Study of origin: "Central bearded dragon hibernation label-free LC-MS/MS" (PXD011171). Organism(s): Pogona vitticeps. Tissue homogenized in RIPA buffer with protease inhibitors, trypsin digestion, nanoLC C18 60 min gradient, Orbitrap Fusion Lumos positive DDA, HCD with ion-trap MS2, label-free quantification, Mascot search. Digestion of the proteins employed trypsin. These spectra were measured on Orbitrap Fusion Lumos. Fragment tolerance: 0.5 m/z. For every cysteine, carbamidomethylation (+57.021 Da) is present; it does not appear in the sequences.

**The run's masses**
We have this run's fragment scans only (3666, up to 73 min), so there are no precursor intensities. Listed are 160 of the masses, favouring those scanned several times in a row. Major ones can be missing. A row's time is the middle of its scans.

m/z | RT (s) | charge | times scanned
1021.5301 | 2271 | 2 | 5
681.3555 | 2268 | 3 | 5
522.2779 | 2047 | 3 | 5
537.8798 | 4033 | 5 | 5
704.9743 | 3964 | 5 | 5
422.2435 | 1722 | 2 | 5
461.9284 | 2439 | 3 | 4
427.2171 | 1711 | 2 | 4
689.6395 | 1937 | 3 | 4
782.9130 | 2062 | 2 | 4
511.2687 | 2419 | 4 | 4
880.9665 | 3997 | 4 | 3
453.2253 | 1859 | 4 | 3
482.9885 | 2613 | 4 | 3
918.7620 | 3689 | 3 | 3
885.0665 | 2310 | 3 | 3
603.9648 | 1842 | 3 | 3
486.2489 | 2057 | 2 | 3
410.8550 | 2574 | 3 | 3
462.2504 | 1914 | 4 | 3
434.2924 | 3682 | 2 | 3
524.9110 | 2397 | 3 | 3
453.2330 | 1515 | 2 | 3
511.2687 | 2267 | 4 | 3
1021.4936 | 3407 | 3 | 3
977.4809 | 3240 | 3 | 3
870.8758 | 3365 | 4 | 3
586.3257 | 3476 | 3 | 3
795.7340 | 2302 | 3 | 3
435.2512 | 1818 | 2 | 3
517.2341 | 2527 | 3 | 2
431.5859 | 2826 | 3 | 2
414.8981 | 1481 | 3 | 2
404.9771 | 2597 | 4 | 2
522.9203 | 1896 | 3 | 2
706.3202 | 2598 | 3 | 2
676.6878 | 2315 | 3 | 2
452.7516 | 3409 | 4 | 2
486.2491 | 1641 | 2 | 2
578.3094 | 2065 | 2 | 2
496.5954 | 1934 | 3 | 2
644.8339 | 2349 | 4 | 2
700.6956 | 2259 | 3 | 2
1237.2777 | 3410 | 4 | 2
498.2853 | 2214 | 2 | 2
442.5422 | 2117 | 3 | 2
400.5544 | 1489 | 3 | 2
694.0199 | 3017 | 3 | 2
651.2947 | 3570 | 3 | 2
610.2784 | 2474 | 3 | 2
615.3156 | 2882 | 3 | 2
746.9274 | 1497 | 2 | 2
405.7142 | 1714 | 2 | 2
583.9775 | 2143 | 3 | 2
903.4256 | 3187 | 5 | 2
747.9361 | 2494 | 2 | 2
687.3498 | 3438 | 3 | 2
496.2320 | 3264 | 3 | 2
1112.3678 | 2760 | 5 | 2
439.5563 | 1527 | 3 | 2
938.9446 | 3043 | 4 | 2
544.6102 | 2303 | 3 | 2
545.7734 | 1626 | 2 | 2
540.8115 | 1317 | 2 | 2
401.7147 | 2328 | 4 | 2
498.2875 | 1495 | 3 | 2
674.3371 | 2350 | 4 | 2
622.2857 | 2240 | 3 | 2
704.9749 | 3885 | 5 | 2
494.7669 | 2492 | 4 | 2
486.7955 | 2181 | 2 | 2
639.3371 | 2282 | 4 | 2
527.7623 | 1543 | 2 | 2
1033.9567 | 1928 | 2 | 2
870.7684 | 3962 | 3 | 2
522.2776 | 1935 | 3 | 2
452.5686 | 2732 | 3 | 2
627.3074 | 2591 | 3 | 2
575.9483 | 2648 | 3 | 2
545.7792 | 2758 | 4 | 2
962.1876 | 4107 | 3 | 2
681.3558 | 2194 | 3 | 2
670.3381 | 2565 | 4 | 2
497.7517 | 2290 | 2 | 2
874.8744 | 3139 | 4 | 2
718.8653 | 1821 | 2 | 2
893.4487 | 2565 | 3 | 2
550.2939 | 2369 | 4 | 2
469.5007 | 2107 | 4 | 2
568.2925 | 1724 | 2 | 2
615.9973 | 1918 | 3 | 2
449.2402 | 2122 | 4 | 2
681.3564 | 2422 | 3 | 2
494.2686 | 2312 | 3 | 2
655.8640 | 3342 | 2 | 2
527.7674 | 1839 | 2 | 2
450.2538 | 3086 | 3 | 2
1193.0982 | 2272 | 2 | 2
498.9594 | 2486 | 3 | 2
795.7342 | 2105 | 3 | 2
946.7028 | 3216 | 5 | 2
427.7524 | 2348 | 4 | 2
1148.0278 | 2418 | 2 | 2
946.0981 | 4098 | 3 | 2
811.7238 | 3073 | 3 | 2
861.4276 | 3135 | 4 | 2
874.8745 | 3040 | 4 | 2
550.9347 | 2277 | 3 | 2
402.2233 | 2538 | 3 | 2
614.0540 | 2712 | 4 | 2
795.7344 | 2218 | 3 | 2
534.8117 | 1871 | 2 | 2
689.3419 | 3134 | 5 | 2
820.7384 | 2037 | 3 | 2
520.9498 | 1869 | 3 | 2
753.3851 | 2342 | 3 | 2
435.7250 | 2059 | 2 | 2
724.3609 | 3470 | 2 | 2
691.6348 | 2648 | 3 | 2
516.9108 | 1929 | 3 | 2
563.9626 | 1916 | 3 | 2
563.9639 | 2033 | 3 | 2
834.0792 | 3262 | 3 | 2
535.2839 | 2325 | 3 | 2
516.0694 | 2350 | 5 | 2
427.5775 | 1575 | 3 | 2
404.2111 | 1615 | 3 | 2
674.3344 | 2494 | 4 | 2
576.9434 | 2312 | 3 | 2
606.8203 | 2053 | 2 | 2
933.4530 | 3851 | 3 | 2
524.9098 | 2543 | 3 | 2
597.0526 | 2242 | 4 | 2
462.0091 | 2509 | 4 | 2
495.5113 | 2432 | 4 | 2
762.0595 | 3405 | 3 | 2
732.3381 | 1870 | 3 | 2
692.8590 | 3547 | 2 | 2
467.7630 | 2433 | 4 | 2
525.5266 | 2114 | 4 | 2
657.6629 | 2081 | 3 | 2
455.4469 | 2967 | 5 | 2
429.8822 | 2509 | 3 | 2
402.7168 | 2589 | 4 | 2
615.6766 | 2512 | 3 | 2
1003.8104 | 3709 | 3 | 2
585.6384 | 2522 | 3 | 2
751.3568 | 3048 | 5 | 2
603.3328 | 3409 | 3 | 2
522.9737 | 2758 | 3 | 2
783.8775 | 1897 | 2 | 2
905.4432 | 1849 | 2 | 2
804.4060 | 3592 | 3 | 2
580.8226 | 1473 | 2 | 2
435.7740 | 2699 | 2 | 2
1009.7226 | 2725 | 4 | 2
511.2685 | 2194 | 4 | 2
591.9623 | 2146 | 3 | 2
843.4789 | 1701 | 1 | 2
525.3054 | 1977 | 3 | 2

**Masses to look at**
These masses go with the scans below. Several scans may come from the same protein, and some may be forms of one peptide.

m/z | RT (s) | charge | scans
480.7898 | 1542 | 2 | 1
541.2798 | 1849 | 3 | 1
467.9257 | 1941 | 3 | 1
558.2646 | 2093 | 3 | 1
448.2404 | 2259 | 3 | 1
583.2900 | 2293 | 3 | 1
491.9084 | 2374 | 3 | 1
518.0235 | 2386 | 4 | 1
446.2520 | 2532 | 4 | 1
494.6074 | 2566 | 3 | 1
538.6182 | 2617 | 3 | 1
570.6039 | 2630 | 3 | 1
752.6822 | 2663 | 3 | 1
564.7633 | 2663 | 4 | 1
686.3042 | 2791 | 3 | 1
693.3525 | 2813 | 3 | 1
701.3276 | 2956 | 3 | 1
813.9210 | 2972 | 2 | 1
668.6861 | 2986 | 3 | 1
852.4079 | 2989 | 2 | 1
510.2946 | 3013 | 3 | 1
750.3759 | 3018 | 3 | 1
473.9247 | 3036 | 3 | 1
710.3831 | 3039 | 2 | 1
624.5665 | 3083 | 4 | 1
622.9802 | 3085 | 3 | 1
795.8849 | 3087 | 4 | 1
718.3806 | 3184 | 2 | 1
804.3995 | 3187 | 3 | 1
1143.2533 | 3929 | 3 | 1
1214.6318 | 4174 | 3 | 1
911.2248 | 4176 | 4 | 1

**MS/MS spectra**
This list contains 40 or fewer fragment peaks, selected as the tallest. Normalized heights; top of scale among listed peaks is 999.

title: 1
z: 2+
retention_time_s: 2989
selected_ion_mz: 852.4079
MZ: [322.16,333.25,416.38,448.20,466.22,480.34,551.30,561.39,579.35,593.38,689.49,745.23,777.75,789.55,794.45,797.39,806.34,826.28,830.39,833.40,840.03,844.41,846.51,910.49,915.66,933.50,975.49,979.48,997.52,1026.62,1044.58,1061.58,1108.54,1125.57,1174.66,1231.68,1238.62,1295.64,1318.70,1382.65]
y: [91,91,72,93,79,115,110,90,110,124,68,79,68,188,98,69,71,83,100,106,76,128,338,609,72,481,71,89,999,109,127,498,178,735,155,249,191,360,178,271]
Suggested sequence: SAYSGLQSGPYLM[Oxidation]SAR (prob. 0.99)
Fragment ions: 322.16 (b3), 333.25 (y3), 448.20 (b5-H2O), 466.22 (b5), 480.34 (y4), 551.30 (a6), 561.39 (b6-H2O), 579.35 (b6), 593.38 (y5), 689.49 (b7-H2O), 794.45 (b8), 833.40 (b9-H2O), 910.49 (y8), 979.48 (y9-H2O), 997.52 (y9), 1108.54 (y10-NH3), 1125.57 (y10), 1238.62 (y11), 1295.64 (y12), 1382.65 (y13)

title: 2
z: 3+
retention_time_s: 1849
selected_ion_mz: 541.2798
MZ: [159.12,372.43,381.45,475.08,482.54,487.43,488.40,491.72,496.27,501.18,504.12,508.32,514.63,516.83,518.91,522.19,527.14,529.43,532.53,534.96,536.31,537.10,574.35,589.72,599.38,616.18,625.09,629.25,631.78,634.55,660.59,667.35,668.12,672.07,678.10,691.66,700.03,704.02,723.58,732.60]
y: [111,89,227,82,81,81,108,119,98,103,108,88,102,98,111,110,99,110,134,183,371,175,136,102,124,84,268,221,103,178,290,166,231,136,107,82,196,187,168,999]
Suggested sequence: SAGSATSLTSQGDRKR (prob. 0.90)
Fragment ions: 159.12 (b2), 475.08 (b6), 496.27 (b11^2), 574.35 (y4 or y10^2), 625.09 (y11^2), 660.59 (y12^2 or b14^2), 704.02 (y13^2), 732.60 (y14^2)

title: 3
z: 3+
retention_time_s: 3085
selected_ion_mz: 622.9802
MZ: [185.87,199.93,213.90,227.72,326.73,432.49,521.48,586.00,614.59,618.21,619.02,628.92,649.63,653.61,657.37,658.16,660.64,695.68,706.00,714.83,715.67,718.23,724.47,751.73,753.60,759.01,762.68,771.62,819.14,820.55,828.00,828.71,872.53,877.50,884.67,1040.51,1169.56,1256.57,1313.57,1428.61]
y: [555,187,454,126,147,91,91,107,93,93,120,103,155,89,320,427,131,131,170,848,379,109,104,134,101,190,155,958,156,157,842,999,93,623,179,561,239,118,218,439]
Suggested sequence: VILLDGSEYGCEVEKR (prob. 0.99)
Fragment ions: 628.92 (y10^2), 657.37 (y11^2), 706.00 (y12-H2O^2), 714.83 (y12^2), 718.23 (b13^2), 771.62 (y13^2), 819.14 (y14-H2O^2), 820.55 (y6), 828.00 (y14^2), 877.50 (y7), 884.67 (y15^2), 1040.51 (y8), 1169.56 (y9), 1256.57 (y10), 1313.57 (y11), 1428.61 (y12)

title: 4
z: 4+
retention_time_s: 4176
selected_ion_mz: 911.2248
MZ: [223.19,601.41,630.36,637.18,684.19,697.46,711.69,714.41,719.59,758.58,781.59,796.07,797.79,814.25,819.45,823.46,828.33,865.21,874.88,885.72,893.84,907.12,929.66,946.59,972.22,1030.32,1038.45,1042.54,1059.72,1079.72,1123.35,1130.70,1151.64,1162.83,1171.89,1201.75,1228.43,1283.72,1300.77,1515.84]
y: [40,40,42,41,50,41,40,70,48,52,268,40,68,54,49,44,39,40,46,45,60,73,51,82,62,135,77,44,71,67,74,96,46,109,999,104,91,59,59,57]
Suggested sequence: SYTTTTSSASSLLPSVDSLDLSQVAAISNDLKTIR (prob. 0.90)
Fragment ions: 223.19 (a2), 601.41 (y11^2), 630.36 (y5), 758.58 (y14^2), 781.59 (y22^3), 946.59 (y8), 1030.32 (y19^2 or y30^3), 1059.72 (y9), 1079.72 (y20^2), 1123.35 (y21^2), 1130.70 (y10), 1162.83 (b23-H2O^2 or y22-H2O^2), 1171.89 (y22^2 or b23^2), 1201.75 (y11), 1228.43 (y23^2), 1515.84 (y14)

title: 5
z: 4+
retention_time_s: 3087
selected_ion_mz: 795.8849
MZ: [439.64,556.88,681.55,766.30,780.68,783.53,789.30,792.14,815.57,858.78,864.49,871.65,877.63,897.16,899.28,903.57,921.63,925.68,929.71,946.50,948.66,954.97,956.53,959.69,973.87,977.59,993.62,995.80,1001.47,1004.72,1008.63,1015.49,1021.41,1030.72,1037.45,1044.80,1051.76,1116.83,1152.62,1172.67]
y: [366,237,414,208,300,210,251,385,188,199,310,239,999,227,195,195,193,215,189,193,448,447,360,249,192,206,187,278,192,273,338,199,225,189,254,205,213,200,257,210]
Suggested sequence: ASGVNFNFHSEGNKFQDAGPQAPVGSVYQK (prob. 0.90)
Fragment ions: 439.64 (y8^2), 681.55 (y6), 780.68 (y7), 877.63 (y8), 948.66 (y9), 956.53 (y26^3 or b9-H2O), 1004.72 (b19^2), 1008.63 (y28^3), 1037.45 (y29^3), 1051.76 (y20-H2O^2), 1152.62 (b22^2), 1172.67 (y22^2 or b11-H2O)

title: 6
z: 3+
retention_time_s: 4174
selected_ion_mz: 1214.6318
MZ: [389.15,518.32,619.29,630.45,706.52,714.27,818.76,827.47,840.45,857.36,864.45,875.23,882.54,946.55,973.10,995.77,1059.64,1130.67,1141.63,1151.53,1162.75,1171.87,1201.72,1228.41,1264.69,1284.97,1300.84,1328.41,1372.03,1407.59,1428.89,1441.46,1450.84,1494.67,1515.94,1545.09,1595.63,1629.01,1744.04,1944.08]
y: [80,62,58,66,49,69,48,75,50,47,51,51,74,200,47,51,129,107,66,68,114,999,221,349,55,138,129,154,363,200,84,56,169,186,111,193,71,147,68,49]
Same neutral mass as scan 4, at another charge and at about the same time. The peaks in common include that scan's y5, y8, y9, y10, y11, y14 and y23^2.
Suggested sequence: SYTTTTSSASSLLPSVDSLDLSQVAAISNDLKTIR (prob. 0.99)
Fragment ions: 630.45 (y5), 882.54 (b9-H2O), 946.55 (y8), 1059.64 (y9), 1130.67 (y10), 1162.75 (b23-H2O^2 or y22-H2O^2), 1171.87 (y22^2 or b23^2), 1201.72 (y11), 1228.41 (y23^2), 1284.97 (y24^2), 1300.84 (y12), 1328.41 (y25^2), 1372.03 (y26^2), 1407.59 (y27^2), 1428.89 (y13), 1450.84 (y28^2), 1494.67 (y29^2), 1515.94 (y14), 1545.09 (y30^2), 1595.63 (y31^2), 1629.01 (y15), 1744.04 (y16), 1944.08 (y18)

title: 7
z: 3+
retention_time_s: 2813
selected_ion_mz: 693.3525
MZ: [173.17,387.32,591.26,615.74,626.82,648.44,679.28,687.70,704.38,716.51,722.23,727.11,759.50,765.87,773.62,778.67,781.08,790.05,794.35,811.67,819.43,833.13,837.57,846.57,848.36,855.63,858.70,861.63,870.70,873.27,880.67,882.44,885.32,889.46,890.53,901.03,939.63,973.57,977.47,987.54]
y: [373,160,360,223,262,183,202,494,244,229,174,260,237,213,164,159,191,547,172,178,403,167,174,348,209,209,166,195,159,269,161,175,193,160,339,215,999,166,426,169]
Suggested sequence: SIDALKSEEKSADLSTMPR (prob. 0.99)
Fragment ions: 173.17 (a2), 387.32 (b4), 591.26 (y5), 626.82 (y17^3), 704.38 (y6), 781.08 (y14-H2O^2), 790.05 (y14^2), 819.43 (y7), 837.57 (y15-H2O^2), 846.57 (y15^2), 882.44 (y16^2), 890.53 (y8), 939.63 (y17^2), 973.57 (b9), 977.47 (y9)

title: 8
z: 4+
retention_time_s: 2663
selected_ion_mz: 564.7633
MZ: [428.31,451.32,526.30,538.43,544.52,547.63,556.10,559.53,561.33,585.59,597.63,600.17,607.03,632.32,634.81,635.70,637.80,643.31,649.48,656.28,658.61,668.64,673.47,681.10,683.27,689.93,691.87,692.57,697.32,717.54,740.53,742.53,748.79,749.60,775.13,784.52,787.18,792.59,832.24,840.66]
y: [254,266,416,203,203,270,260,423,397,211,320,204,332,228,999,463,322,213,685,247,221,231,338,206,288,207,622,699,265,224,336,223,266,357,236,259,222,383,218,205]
Suggested sequence: AKIDMNSNNGCMRDPTLYR (prob. 0.99)
Fragment ions: 428.31 (b4), 451.32 (y3), 559.53 (b5), 634.81 (y10^2), 649.48 (y5), 673.47 (b6), 691.87 (y11^2), 792.59 (y13^2)

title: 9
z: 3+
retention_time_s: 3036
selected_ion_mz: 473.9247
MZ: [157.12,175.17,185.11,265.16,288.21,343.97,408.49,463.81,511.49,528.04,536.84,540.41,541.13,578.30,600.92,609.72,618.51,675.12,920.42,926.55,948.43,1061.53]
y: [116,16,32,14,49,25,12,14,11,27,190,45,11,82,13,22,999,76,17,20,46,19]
Suggested sequence: ALYEQEIRELR (prob. 0.99)
Fragment ions: 157.12 (a2 or y1-H2O), 175.17 (y1), 185.11 (b2), 288.21 (y2), 343.97 (y5^2), 528.04 (y8-H2O^2), 536.84 (y8^2), 618.51 (y9^2), 675.12 (y10^2), 926.55 (y7-NH3)

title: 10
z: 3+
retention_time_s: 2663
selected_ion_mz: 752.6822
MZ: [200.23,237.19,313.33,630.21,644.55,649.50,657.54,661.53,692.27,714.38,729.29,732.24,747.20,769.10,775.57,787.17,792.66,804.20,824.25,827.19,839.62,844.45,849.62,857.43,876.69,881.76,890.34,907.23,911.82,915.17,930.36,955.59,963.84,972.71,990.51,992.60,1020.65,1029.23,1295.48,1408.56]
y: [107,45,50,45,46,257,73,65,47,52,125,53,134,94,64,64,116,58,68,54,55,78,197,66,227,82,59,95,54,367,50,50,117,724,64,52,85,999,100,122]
The same neutral mass as scan 8, in a different charge state and at about the same time. The peaks in common include scan 8's y5, y11^2 and y13^2.
Suggested sequence: AKIDMNSNNGCMRDPTLYR (prob. 0.90)
Fragment ions: 200.23 (b2), 313.33 (b3), 649.50 (y5), 692.27 (y11^2), 729.29 (y18^3), 792.66 (y13^2), 804.20 (b14^2), 849.62 (y14^2), 857.43 (b8-NH3), 915.17 (y15^2), 963.84 (y16-H2O^2 or y16-NH3^2), 972.71 (y16^2), 1029.23 (y17^2)

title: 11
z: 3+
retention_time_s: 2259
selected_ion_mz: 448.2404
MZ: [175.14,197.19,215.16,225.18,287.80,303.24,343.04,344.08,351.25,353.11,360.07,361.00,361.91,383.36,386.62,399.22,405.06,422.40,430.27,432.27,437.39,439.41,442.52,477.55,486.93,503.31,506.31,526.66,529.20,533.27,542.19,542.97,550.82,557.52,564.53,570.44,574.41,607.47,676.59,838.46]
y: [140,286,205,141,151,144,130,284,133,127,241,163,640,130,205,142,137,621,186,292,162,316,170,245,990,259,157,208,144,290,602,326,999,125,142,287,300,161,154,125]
Suggested sequence: ELQEAALREQR (prob. 0.99)
Fragment ions: 175.14 (y1), 215.16 (a2), 225.18 (b2-H2O), 303.24 (y2), 351.25 (y5^2), 353.11 (b3-H2O), 386.62 (y6^2), 422.40 (y7^2), 432.27 (y3), 442.52 (p-H2O^3), 486.93 (y8^2), 550.82 (y9^2), 607.47 (y10^2)

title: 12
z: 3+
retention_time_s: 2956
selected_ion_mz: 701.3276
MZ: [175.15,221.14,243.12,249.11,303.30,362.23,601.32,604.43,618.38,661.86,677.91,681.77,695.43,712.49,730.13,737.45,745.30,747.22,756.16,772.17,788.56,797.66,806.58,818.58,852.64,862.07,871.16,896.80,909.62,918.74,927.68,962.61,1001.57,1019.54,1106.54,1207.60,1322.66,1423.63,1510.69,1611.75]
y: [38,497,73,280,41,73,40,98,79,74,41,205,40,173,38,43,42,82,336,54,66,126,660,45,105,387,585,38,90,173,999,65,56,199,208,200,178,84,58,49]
Suggested sequence: TFLETSTDTSGTNEWEKR (prob. 0.99)
Fragment ions: 175.15 (y1), 221.14 (a2), 249.11 (b2), 303.30 (y2), 362.23 (b3), 601.32 (y4-NH3), 604.43 (y10^2), 618.38 (y4), 661.86 (y11^2), 695.43 (p-H2O^3), 712.49 (y12^2), 756.16 (y13^2), 797.66 (y14-H2O^2), 806.58 (y14^2), 862.07 (y15-H2O^2), 871.16 (y15^2), 918.74 (y16-H2O^2), 927.68 (y16^2), 962.61 (y7), 1019.54 (y8), 1106.54 (y9), 1207.60 (y10), 1322.66 (y11), 1423.63 (y12), 1510.69 (y13), 1611.75 (y14)

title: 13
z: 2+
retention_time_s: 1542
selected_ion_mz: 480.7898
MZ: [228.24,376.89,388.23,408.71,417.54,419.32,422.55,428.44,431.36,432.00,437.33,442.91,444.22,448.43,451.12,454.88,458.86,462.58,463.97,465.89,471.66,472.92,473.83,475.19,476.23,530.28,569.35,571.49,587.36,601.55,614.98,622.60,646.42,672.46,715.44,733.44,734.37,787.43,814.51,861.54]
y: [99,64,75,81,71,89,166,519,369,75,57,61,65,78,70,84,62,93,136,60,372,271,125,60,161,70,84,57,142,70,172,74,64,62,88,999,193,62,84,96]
Suggested sequence: VKSEEKIK (prob. 0.99)
Fragment ions: 228.24 (b2), 388.23 (y3), 431.36 (y7^2), 444.22 (b4), 471.66 (p-H2O^2), 646.42 (y5), 715.44 (y6-H2O), 733.44 (y6), 734.37 (y6 13C), 814.51 (b7), 861.54 (y7)

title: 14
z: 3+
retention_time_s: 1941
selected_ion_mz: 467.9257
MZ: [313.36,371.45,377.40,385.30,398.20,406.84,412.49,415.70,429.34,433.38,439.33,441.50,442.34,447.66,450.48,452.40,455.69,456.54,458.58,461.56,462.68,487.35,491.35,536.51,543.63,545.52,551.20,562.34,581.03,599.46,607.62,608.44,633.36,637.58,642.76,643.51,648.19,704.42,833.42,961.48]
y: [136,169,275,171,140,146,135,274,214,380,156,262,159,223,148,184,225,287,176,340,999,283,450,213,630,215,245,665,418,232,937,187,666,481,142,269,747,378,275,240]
Suggested sequence: KLAKQEAAANAMR (prob. 0.99)
Fragment ions: 313.36 (b3), 385.30 (b7^2), 441.50 (b4), 456.54 (b9^2), 491.35 (y4), 536.51 (y10-H2O^2), 545.52 (y10^2), 562.34 (y5), 581.03 (y11^2), 633.36 (y6), 637.58 (y12^2), 704.42 (y7), 833.42 (y8), 961.48 (y9)

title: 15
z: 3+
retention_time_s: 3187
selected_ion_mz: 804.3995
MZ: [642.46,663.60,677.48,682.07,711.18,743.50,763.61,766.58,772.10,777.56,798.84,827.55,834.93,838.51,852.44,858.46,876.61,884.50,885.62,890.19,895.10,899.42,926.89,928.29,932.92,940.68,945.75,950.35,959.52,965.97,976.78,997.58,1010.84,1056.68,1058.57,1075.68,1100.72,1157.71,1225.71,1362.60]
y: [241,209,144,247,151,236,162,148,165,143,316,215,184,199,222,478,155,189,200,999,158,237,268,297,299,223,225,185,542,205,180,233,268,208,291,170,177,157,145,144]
Suggested sequence: DFEESKGRGFSIVTDTPELQR (prob. 0.90)
Fragment ions: 642.46 (y5), 677.48 (b12^2), 743.50 (y6), 777.56 (b14^2), 798.84 (p-H2O^3), 834.93 (b15^2), 838.51 (y15^2), 858.46 (y7), 876.61 (b16-H2O^2), 885.62 (b16^2), 959.52 (y8), 1010.84 (y18^2), 1058.57 (y9)

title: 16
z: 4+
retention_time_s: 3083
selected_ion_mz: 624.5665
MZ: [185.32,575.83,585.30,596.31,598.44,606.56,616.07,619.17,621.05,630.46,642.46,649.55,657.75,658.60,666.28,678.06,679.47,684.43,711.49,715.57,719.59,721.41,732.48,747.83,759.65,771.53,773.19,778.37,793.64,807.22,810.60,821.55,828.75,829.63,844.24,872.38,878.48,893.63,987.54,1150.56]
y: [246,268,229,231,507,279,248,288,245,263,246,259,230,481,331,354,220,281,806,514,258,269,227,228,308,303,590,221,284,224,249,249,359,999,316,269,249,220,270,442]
Suggested sequence: SREPQLVTYTGIYDTEGVTHTK (prob. 0.90)
Fragment ions: 575.83 (y10^2), 585.30 (y5), 598.44 (b5), 642.46 (y6), 711.49 (b6 or y13^2), 771.53 (y7), 810.60 (b7), 872.38 (y8), 987.54 (y9), 1150.56 (y10)

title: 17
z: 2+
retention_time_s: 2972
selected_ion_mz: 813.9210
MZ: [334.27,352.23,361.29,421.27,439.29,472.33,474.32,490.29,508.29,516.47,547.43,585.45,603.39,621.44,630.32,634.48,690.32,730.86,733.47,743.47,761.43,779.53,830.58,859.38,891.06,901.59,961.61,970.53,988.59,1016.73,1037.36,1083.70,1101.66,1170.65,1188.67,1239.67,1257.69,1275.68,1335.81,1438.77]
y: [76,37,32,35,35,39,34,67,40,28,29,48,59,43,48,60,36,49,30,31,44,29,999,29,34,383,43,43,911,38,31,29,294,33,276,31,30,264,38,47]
Suggested sequence: STYSSLSAPVSSVSVR (prob. 0.99)
Fragment ions: 334.27 (b3-H2O), 352.23 (b3), 361.29 (y3), 421.27 (b4-H2O), 439.29 (b4), 508.29 (b5-H2O), 547.43 (y5), 621.44 (b6-H2O), 634.48 (y6), 733.47 (y7), 779.53 (b8-H2O), 830.58 (y8), 901.59 (y9), 970.53 (y10-H2O), 988.59 (y10), 1083.70 (y11-H2O), 1101.66 (y11), 1170.65 (y12-H2O), 1188.67 (y12), 1257.69 (y13-H2O), 1275.68 (y13), 1335.81 (b14-H2O), 1438.77 (y14)

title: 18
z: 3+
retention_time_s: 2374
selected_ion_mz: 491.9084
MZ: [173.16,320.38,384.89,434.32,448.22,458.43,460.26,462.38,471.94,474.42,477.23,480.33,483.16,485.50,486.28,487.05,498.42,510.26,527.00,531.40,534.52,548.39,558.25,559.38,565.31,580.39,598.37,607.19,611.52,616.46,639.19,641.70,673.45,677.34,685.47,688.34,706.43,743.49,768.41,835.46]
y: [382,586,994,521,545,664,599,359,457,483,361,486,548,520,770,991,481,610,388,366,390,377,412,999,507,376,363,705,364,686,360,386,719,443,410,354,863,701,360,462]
Suggested sequence: RSEHEEFVEVGR (prob. 0.90)
Fragment ions: 320.38 (b5^2), 384.89 (b6^2), 458.43 (b7^2), 460.26 (y4), 510.26 (b4), 559.38 (y5), 706.43 (y6), 768.41 (b6), 835.46 (y7)

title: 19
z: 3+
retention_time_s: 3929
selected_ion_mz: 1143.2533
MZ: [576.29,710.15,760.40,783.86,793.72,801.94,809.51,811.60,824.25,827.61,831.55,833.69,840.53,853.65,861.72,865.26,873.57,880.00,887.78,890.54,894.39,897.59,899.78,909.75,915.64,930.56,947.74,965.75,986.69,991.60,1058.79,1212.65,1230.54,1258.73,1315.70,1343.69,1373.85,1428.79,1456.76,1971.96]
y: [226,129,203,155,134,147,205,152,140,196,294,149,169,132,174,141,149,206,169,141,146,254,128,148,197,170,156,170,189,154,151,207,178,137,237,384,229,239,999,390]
Suggested sequence: RSYTTTTSSASSLLPSVDSLDLSQVAAISNDLK (prob. 0.90)
Fragment ions: 576.29 (y5), 710.15 (b6), 760.40 (y7), 811.60 (b7), 831.55 (y8), 861.72 (b17-H2O^2), 894.39 (y17^2), 930.56 (y9), 986.69 (y19^2), 1058.79 (y10), 1212.65 (b12-H2O), 1230.54 (b12), 1258.73 (y12), 1315.70 (a13), 1343.69 (b13), 1373.85 (y13), 1428.79 (a14), 1456.76 (b14), 1971.96 (y19)

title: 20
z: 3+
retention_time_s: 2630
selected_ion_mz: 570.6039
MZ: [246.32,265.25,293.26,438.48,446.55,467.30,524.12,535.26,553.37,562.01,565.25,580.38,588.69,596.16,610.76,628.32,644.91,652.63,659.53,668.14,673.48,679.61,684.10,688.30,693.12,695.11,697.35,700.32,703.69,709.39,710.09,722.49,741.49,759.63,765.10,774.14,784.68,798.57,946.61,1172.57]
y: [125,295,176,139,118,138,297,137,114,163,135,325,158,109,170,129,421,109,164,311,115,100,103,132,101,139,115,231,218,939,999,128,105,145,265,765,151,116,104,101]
Suggested sequence: YEEEILSREDAEAR (prob. 0.99)
Fragment ions: 246.32 (y2), 265.25 (a2), 293.26 (b2), 467.30 (y8^2), 524.12 (y9^2), 580.38 (y10^2), 644.91 (y11^2), 659.53 (b11-H2O^2), 668.14 (b11^2), 709.39 (y12^2), 765.10 (y13-H2O^2), 774.14 (y13^2)

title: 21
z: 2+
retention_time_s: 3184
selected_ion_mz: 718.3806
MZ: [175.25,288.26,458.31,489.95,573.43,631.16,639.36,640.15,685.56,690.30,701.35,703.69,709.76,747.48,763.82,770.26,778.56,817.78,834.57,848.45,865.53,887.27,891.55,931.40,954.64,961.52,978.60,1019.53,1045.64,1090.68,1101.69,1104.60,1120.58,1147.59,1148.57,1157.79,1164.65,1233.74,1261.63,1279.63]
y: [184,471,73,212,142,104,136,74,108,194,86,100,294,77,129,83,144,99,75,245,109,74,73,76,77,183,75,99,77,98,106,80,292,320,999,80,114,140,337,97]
Suggested sequence: SAIGELYEREIR (prob. 0.99)
Fragment ions: 175.25 (y1), 288.26 (y2), 458.31 (b5), 489.95 (y7^2), 573.43 (y4), 639.36 (y10^2), 709.76 (p-H2O^2), 848.45 (y6-NH3), 865.53 (y6), 961.52 (y7-NH3), 978.60 (y7), 1019.53 (b9), 1090.68 (y8-NH3), 1120.58 (a10), 1147.59 (y9-NH3), 1148.57 (b10), 1164.65 (y9), 1233.74 (a11), 1261.63 (b11)

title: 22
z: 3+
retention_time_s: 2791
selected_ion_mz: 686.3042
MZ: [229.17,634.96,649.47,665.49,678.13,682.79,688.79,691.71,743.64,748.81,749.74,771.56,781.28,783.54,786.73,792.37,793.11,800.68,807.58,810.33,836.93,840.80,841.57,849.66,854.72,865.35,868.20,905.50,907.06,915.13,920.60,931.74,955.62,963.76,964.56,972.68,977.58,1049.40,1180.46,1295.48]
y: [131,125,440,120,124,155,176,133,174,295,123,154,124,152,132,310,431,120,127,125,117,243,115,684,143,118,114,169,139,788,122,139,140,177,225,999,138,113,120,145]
Relative to scan 8, the neutral mass is about 199.13 Da lighter. Recurring here: that scan's y5, y10^2, y11^2 and y13^2. Shifted by that mass: that scan's b4 to 229.17 (b2 here).
Suggested sequence: IDMNSNNGCMRDPTLYR (prob. 0.99)
Fragment ions: 229.17 (b2), 634.96 (y10^2), 649.47 (y5), 682.79 (y11-H2O^2), 691.71 (y11^2), 748.81 (y12^2), 783.54 (y13-H2O^2), 792.37 (y13^2), 849.66 (y14^2), 915.13 (y15^2), 920.60 (y7), 972.68 (y16^2)

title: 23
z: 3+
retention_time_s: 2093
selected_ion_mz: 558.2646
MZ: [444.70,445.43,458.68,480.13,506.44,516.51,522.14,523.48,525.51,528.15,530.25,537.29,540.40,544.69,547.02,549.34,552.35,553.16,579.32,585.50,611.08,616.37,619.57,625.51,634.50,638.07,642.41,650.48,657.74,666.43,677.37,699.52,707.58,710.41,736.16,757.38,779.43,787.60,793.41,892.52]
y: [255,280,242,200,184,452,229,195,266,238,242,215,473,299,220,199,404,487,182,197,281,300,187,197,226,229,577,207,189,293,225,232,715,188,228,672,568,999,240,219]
Suggested sequence: VCTRVYHDGCLHR (prob. 0.99)
Fragment ions: 458.68 (b7^2), 516.51 (b8^2), 544.69 (b9^2), 552.35 (p-H2O^3), 585.50 (y4), 616.37 (b5), 642.41 (y5), 707.58 (y11^2), 757.38 (y6), 779.43 (b6), 787.60 (y12^2)

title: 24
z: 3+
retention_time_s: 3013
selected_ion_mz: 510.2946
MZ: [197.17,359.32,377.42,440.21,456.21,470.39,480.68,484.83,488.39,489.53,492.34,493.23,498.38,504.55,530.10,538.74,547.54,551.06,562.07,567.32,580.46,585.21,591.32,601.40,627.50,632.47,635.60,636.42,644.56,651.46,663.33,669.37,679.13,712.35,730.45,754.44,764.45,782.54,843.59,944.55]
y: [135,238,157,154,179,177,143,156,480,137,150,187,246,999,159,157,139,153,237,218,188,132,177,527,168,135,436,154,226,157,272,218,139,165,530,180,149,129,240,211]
Suggested sequence: QLQSKTIELEALR (prob. 0.99)
Fragment ions: 359.32 (y3), 488.39 (y4), 489.53 (y4 13C), 504.55 (p-H2O^3), 567.32 (b5-H2O), 580.46 (y10^2), 601.40 (y5), 635.60 (y11-H2O^2), 644.56 (y11^2), 730.45 (y6), 843.59 (y7), 944.55 (y8)

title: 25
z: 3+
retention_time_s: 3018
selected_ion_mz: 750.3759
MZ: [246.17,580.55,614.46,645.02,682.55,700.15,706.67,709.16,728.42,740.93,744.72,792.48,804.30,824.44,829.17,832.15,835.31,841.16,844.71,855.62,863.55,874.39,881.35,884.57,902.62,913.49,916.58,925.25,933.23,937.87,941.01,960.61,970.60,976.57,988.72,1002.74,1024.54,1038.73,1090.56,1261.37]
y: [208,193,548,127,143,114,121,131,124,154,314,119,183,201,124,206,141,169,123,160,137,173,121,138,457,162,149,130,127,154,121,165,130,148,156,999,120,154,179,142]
Compared with scan 20, the neutral mass is about 539.32 Da heavier. The peaks in common include that scan's y2, y10^2 and y11^2. Moved by the same mass, divided by the ion's charge: scan 20's b11^2 to 937.87 (b16^2 here).
Suggested sequence: ALQARYEEEILSREDAEAR (prob. 0.99)
Fragment ions: 246.17 (y2), 580.55 (y10^2), 645.02 (y11^2), 744.72 (p-H2O^3), 855.62 (y14^2), 902.62 (b15^2), 933.23 (y8 or y15^2), 937.87 (b16^2), 1002.74 (b17^2), 1090.56 (b9)

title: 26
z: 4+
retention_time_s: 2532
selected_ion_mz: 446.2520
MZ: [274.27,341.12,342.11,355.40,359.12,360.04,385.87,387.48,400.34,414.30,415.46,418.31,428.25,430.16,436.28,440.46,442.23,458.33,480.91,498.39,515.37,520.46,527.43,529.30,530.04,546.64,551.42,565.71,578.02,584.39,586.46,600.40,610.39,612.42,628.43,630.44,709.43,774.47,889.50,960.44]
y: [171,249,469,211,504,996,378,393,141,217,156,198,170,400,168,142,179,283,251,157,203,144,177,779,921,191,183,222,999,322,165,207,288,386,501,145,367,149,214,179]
Suggested sequence: SGIRLTPPADSTKVSPR (prob. 0.99)
Fragment ions: 359.12 (y3), 385.87 (y11^3), 414.30 (b4), 458.33 (y4), 480.91 (y9^2), 520.46 (y10-H2O^2), 527.43 (b5), 529.30 (y10^2), 565.71 (y16^3), 578.02 (y11^2), 586.46 (y5), 600.40 (a6), 610.39 (b6-H2O), 628.43 (b6 or y12^2), 774.47 (y7), 889.50 (y8), 960.44 (y9)

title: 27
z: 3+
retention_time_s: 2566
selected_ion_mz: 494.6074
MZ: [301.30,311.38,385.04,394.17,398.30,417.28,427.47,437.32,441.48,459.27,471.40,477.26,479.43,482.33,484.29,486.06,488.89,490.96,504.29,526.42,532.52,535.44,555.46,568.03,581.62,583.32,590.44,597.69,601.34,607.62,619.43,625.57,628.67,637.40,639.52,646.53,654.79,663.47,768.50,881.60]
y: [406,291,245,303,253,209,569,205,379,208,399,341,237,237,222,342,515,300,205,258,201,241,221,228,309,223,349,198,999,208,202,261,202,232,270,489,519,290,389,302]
Suggested sequence: RLQKLELPSSSSH (prob. 0.99)
Fragment ions: 301.30 (y6^2), 385.04 (b6^2 or b10^3), 398.30 (b3), 417.28 (y4), 441.48 (b7^2), 488.89 (p-H2O^3), 504.29 (y5), 526.42 (b4), 568.03 (b10-H2O^2), 583.32 (y6-H2O), 601.34 (y6), 639.52 (b5), 663.47 (y12^2), 768.50 (b6), 881.60 (b7)

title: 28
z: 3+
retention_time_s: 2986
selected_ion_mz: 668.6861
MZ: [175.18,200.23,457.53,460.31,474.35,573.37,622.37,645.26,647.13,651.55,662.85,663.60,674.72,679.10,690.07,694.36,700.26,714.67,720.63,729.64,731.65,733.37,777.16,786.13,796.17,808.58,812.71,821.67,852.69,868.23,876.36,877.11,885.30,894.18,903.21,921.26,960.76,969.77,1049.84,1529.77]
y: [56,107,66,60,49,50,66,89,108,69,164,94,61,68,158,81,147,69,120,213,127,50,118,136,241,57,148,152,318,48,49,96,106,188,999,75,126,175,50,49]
Suggested sequence: AKTLEIEATRGMNEALEK (prob. 0.90)
Fragment ions: 200.23 (b2), 460.31 (y4), 645.26 (y17^3), 651.55 (b12^2), 662.85 (p-H2O^3), 674.72 (y12^2), 731.65 (y13^2), 796.17 (y14^2), 808.58 (b15^2), 852.69 (y15^2), 894.18 (y16-H2O^2), 903.21 (y16^2)

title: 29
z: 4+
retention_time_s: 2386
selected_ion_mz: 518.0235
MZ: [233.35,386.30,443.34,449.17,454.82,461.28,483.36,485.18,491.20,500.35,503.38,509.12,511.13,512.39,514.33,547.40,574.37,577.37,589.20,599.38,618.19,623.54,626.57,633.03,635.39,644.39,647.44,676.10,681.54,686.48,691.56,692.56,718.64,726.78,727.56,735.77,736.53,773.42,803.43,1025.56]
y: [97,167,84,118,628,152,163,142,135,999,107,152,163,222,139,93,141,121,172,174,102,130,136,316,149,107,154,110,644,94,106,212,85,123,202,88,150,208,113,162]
Suggested sequence: SKSASLNDLKPQNSVNGGPR (prob. 0.99)
Fragment ions: 386.30 (y4), 443.34 (b5-H2O), 461.28 (b5), 500.35 (y5), 574.37 (b6), 577.37 (y11^2), 599.38 (y6), 635.39 (b12^2), 686.48 (y7), 691.56 (y13^2), 692.56 (b13^2), 735.77 (b14^2), 803.43 (b8), 1025.56 (y10)

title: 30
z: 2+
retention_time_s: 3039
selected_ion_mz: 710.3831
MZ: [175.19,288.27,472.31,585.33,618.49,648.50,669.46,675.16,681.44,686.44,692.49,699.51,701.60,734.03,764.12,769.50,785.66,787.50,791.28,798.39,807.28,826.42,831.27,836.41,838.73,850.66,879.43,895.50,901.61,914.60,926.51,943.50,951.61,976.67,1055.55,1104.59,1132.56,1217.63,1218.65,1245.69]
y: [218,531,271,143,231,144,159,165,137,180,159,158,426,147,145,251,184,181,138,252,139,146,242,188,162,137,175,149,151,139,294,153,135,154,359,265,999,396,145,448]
The same neutral mass as scan 9, in a different charge state and at about the same time. Shared peaks include that scan's y1, y2, y9^2 and y10^2.
Suggested sequence: ALYEQEIRELR (prob. 0.99)
Fragment ions: 175.19 (y1), 288.27 (y2), 472.31 (y7^2), 618.49 (y9^2), 669.46 (y5-NH3), 675.16 (y10^2), 686.44 (y5), 701.60 (p-H2O^2), 798.39 (y6-NH3), 926.51 (y7-NH3), 943.50 (y7), 1055.55 (y8-NH3), 1104.59 (a9), 1132.56 (b9), 1217.63 (y9-H2O or a10), 1245.69 (b10)

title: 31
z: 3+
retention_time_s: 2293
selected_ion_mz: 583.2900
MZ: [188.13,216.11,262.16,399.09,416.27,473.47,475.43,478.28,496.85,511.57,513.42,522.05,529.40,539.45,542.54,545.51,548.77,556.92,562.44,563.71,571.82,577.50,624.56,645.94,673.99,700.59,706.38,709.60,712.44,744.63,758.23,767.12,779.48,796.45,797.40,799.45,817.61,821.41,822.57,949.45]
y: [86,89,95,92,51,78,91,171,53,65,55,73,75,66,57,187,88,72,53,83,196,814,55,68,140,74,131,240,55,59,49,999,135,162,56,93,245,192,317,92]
Suggested sequence: NTDAVRAAKDEVSESR (prob. 0.99)
Fragment ions: 188.13 (a2), 216.11 (b2), 262.16 (y2), 475.43 (y8^2), 478.28 (y4), 522.05 (b10^2), 545.51 (y15^3), 624.56 (y11^2), 673.99 (y12^2), 706.38 (y6), 709.60 (y13^2), 767.12 (y14^2), 799.45 (b8), 817.61 (y15^2), 821.41 (y7), 949.45 (y8)

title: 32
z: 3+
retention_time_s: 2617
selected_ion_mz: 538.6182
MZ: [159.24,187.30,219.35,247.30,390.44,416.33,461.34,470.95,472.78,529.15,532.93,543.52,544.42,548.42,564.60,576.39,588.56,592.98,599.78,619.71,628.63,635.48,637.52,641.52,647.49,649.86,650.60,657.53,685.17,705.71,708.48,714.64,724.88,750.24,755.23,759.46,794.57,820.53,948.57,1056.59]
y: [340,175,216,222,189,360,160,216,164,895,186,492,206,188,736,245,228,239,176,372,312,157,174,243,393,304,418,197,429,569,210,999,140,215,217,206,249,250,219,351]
Suggested sequence: DAENVHQYLLQRK (prob. 0.99)
Fragment ions: 159.24 (a2), 187.30 (b2), 529.15 (b5), 532.93 (p-H2O^3), 543.52 (y8^2), 592.98 (y9^2), 647.49 (b11-H2O^2), 649.86 (y10^2), 657.53 (y5), 714.64 (y11^2), 750.24 (y12^2), 794.57 (b7), 820.53 (y6), 948.57 (y7)

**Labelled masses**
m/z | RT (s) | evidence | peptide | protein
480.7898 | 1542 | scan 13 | VKSEEKIK | NEFH
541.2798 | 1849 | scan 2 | SAGSATSLTSQGDRKR | CEP170
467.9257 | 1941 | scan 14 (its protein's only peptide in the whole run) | KLAKQEAAANAMR | ADAR (rests on one peptide)
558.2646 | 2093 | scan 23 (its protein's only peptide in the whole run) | VCTRVYHDGCLHR | PHF24 (rests on one peptide)
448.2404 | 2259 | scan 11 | ELQEAALREQR | DBNL
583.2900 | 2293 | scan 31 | NTDAVRAAKDEVSESR | NEFL
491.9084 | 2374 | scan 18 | RSEHEEFVEVGR | PRKAR1A
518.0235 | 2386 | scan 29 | SKSASLNDLKPQNSVNGGPR | PRRT2
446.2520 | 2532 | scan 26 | SGIRLTPPADSTKVSPR | CEP170
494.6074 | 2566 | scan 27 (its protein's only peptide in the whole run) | RLQKLELPSSSSH | SYVN1 (rests on one peptide)
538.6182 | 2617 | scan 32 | DAENVHQYLLQRK | NPEPPS
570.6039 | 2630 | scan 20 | YEEEILSREDAEAR | NEFL
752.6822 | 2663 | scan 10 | AKIDMNSNNGCMRDPTLYR | EPRS1
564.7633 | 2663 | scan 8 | AKIDMNSNNGCMRDPTLYR | EPRS1
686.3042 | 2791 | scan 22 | IDMNSNNGCMRDPTLYR | EPRS1
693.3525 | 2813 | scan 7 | SIDALKSEEKSADLSTMPR | CEP170
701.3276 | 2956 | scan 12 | TFLETSTDTSGTNEWEKR | EPB41L3
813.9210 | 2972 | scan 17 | STYSSLSAPVSSVSVR | NEFL
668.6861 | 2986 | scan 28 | AKTLEIEATRGMNEALEK | NEFL
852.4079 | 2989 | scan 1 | SAYSGLQSGPYLM[Oxidation]SAR | NEFL
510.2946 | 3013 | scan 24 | QLQSKTIELEALR | NEFH
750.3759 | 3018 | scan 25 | ALQARYEEEILSREDAEAR | NEFL
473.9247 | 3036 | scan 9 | ALYEQEIRELR | NEFL
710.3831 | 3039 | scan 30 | ALYEQEIRELR | NEFL
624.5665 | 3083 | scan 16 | SREPQLVTYTGIYDTEGVTHTK | CNRIP1
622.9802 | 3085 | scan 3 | VILLDGSEYGCEVEKR | EPB41L3
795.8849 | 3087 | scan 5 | ASGVNFNFHSEGNKFQDAGPQAPVGSVYQK | DBNL
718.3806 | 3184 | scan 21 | SAIGELYEREIR | NEFH
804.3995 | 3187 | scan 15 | DFEESKGRGFSIVTDTPELQR | NEBL
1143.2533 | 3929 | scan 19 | RSYTTTTSSASSLLPSVDSLDLSQVAAISNDLK | NEFL
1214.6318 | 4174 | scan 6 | SYTTTTSSASSLLPSVDSLDLSQVAAISNDLKTIR | NEFL
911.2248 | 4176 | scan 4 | SYTTTTSSASSLLPSVDSLDLSQVAAISNDLKTIR | NEFL

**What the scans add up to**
- Scans 1, 4, 6, 9, 17, 19, 20, 25, 28, 30 and 31: 9 peptides of Neurofilament light polypeptide (NEFL, A0ABM5EP57). These scans cover residues 45-96, 146-156, 182-200, 304-319, 324-341 and 432-447 of its 588 residues.
- Scans 2, 7 and 26: 3 peptides of Centrosomal protein of 170 kDa isoform X1 (CEP170, A0A6J0TAS5). These scans cover residues 154-172, 685-700 and 1247-1263 of its 1672 residues.
- Scans 3 and 12: 2 peptides of Band 4.1-like protein 3 isoform X1 (EPB41L3, A0A6J0TT08). These scans cover residues 118-133 and 782-799 of its 1405 residues.
- Scans 5 and 11: 2 peptides of Drebrin-like protein isoform X1 (DBNL, A0A6J0UGD5). These scans cover residues 135-164 and 213-223 of its 484 residues.
- Scans 8, 10 and 22: 2 peptides of Bifunctional glutamate/proline--tRNA ligase isoform X1 (EPRS1, A0ABM5FM87). These scans cover residues 340-358 of its 1694 residues.
- Scans 13, 21 and 24: 3 peptides of Neurofilament heavy polypeptide (NEFH, A0A6J0UED7). These scans cover residues 143-154, 327-339 and 441-448 of its 925 residues.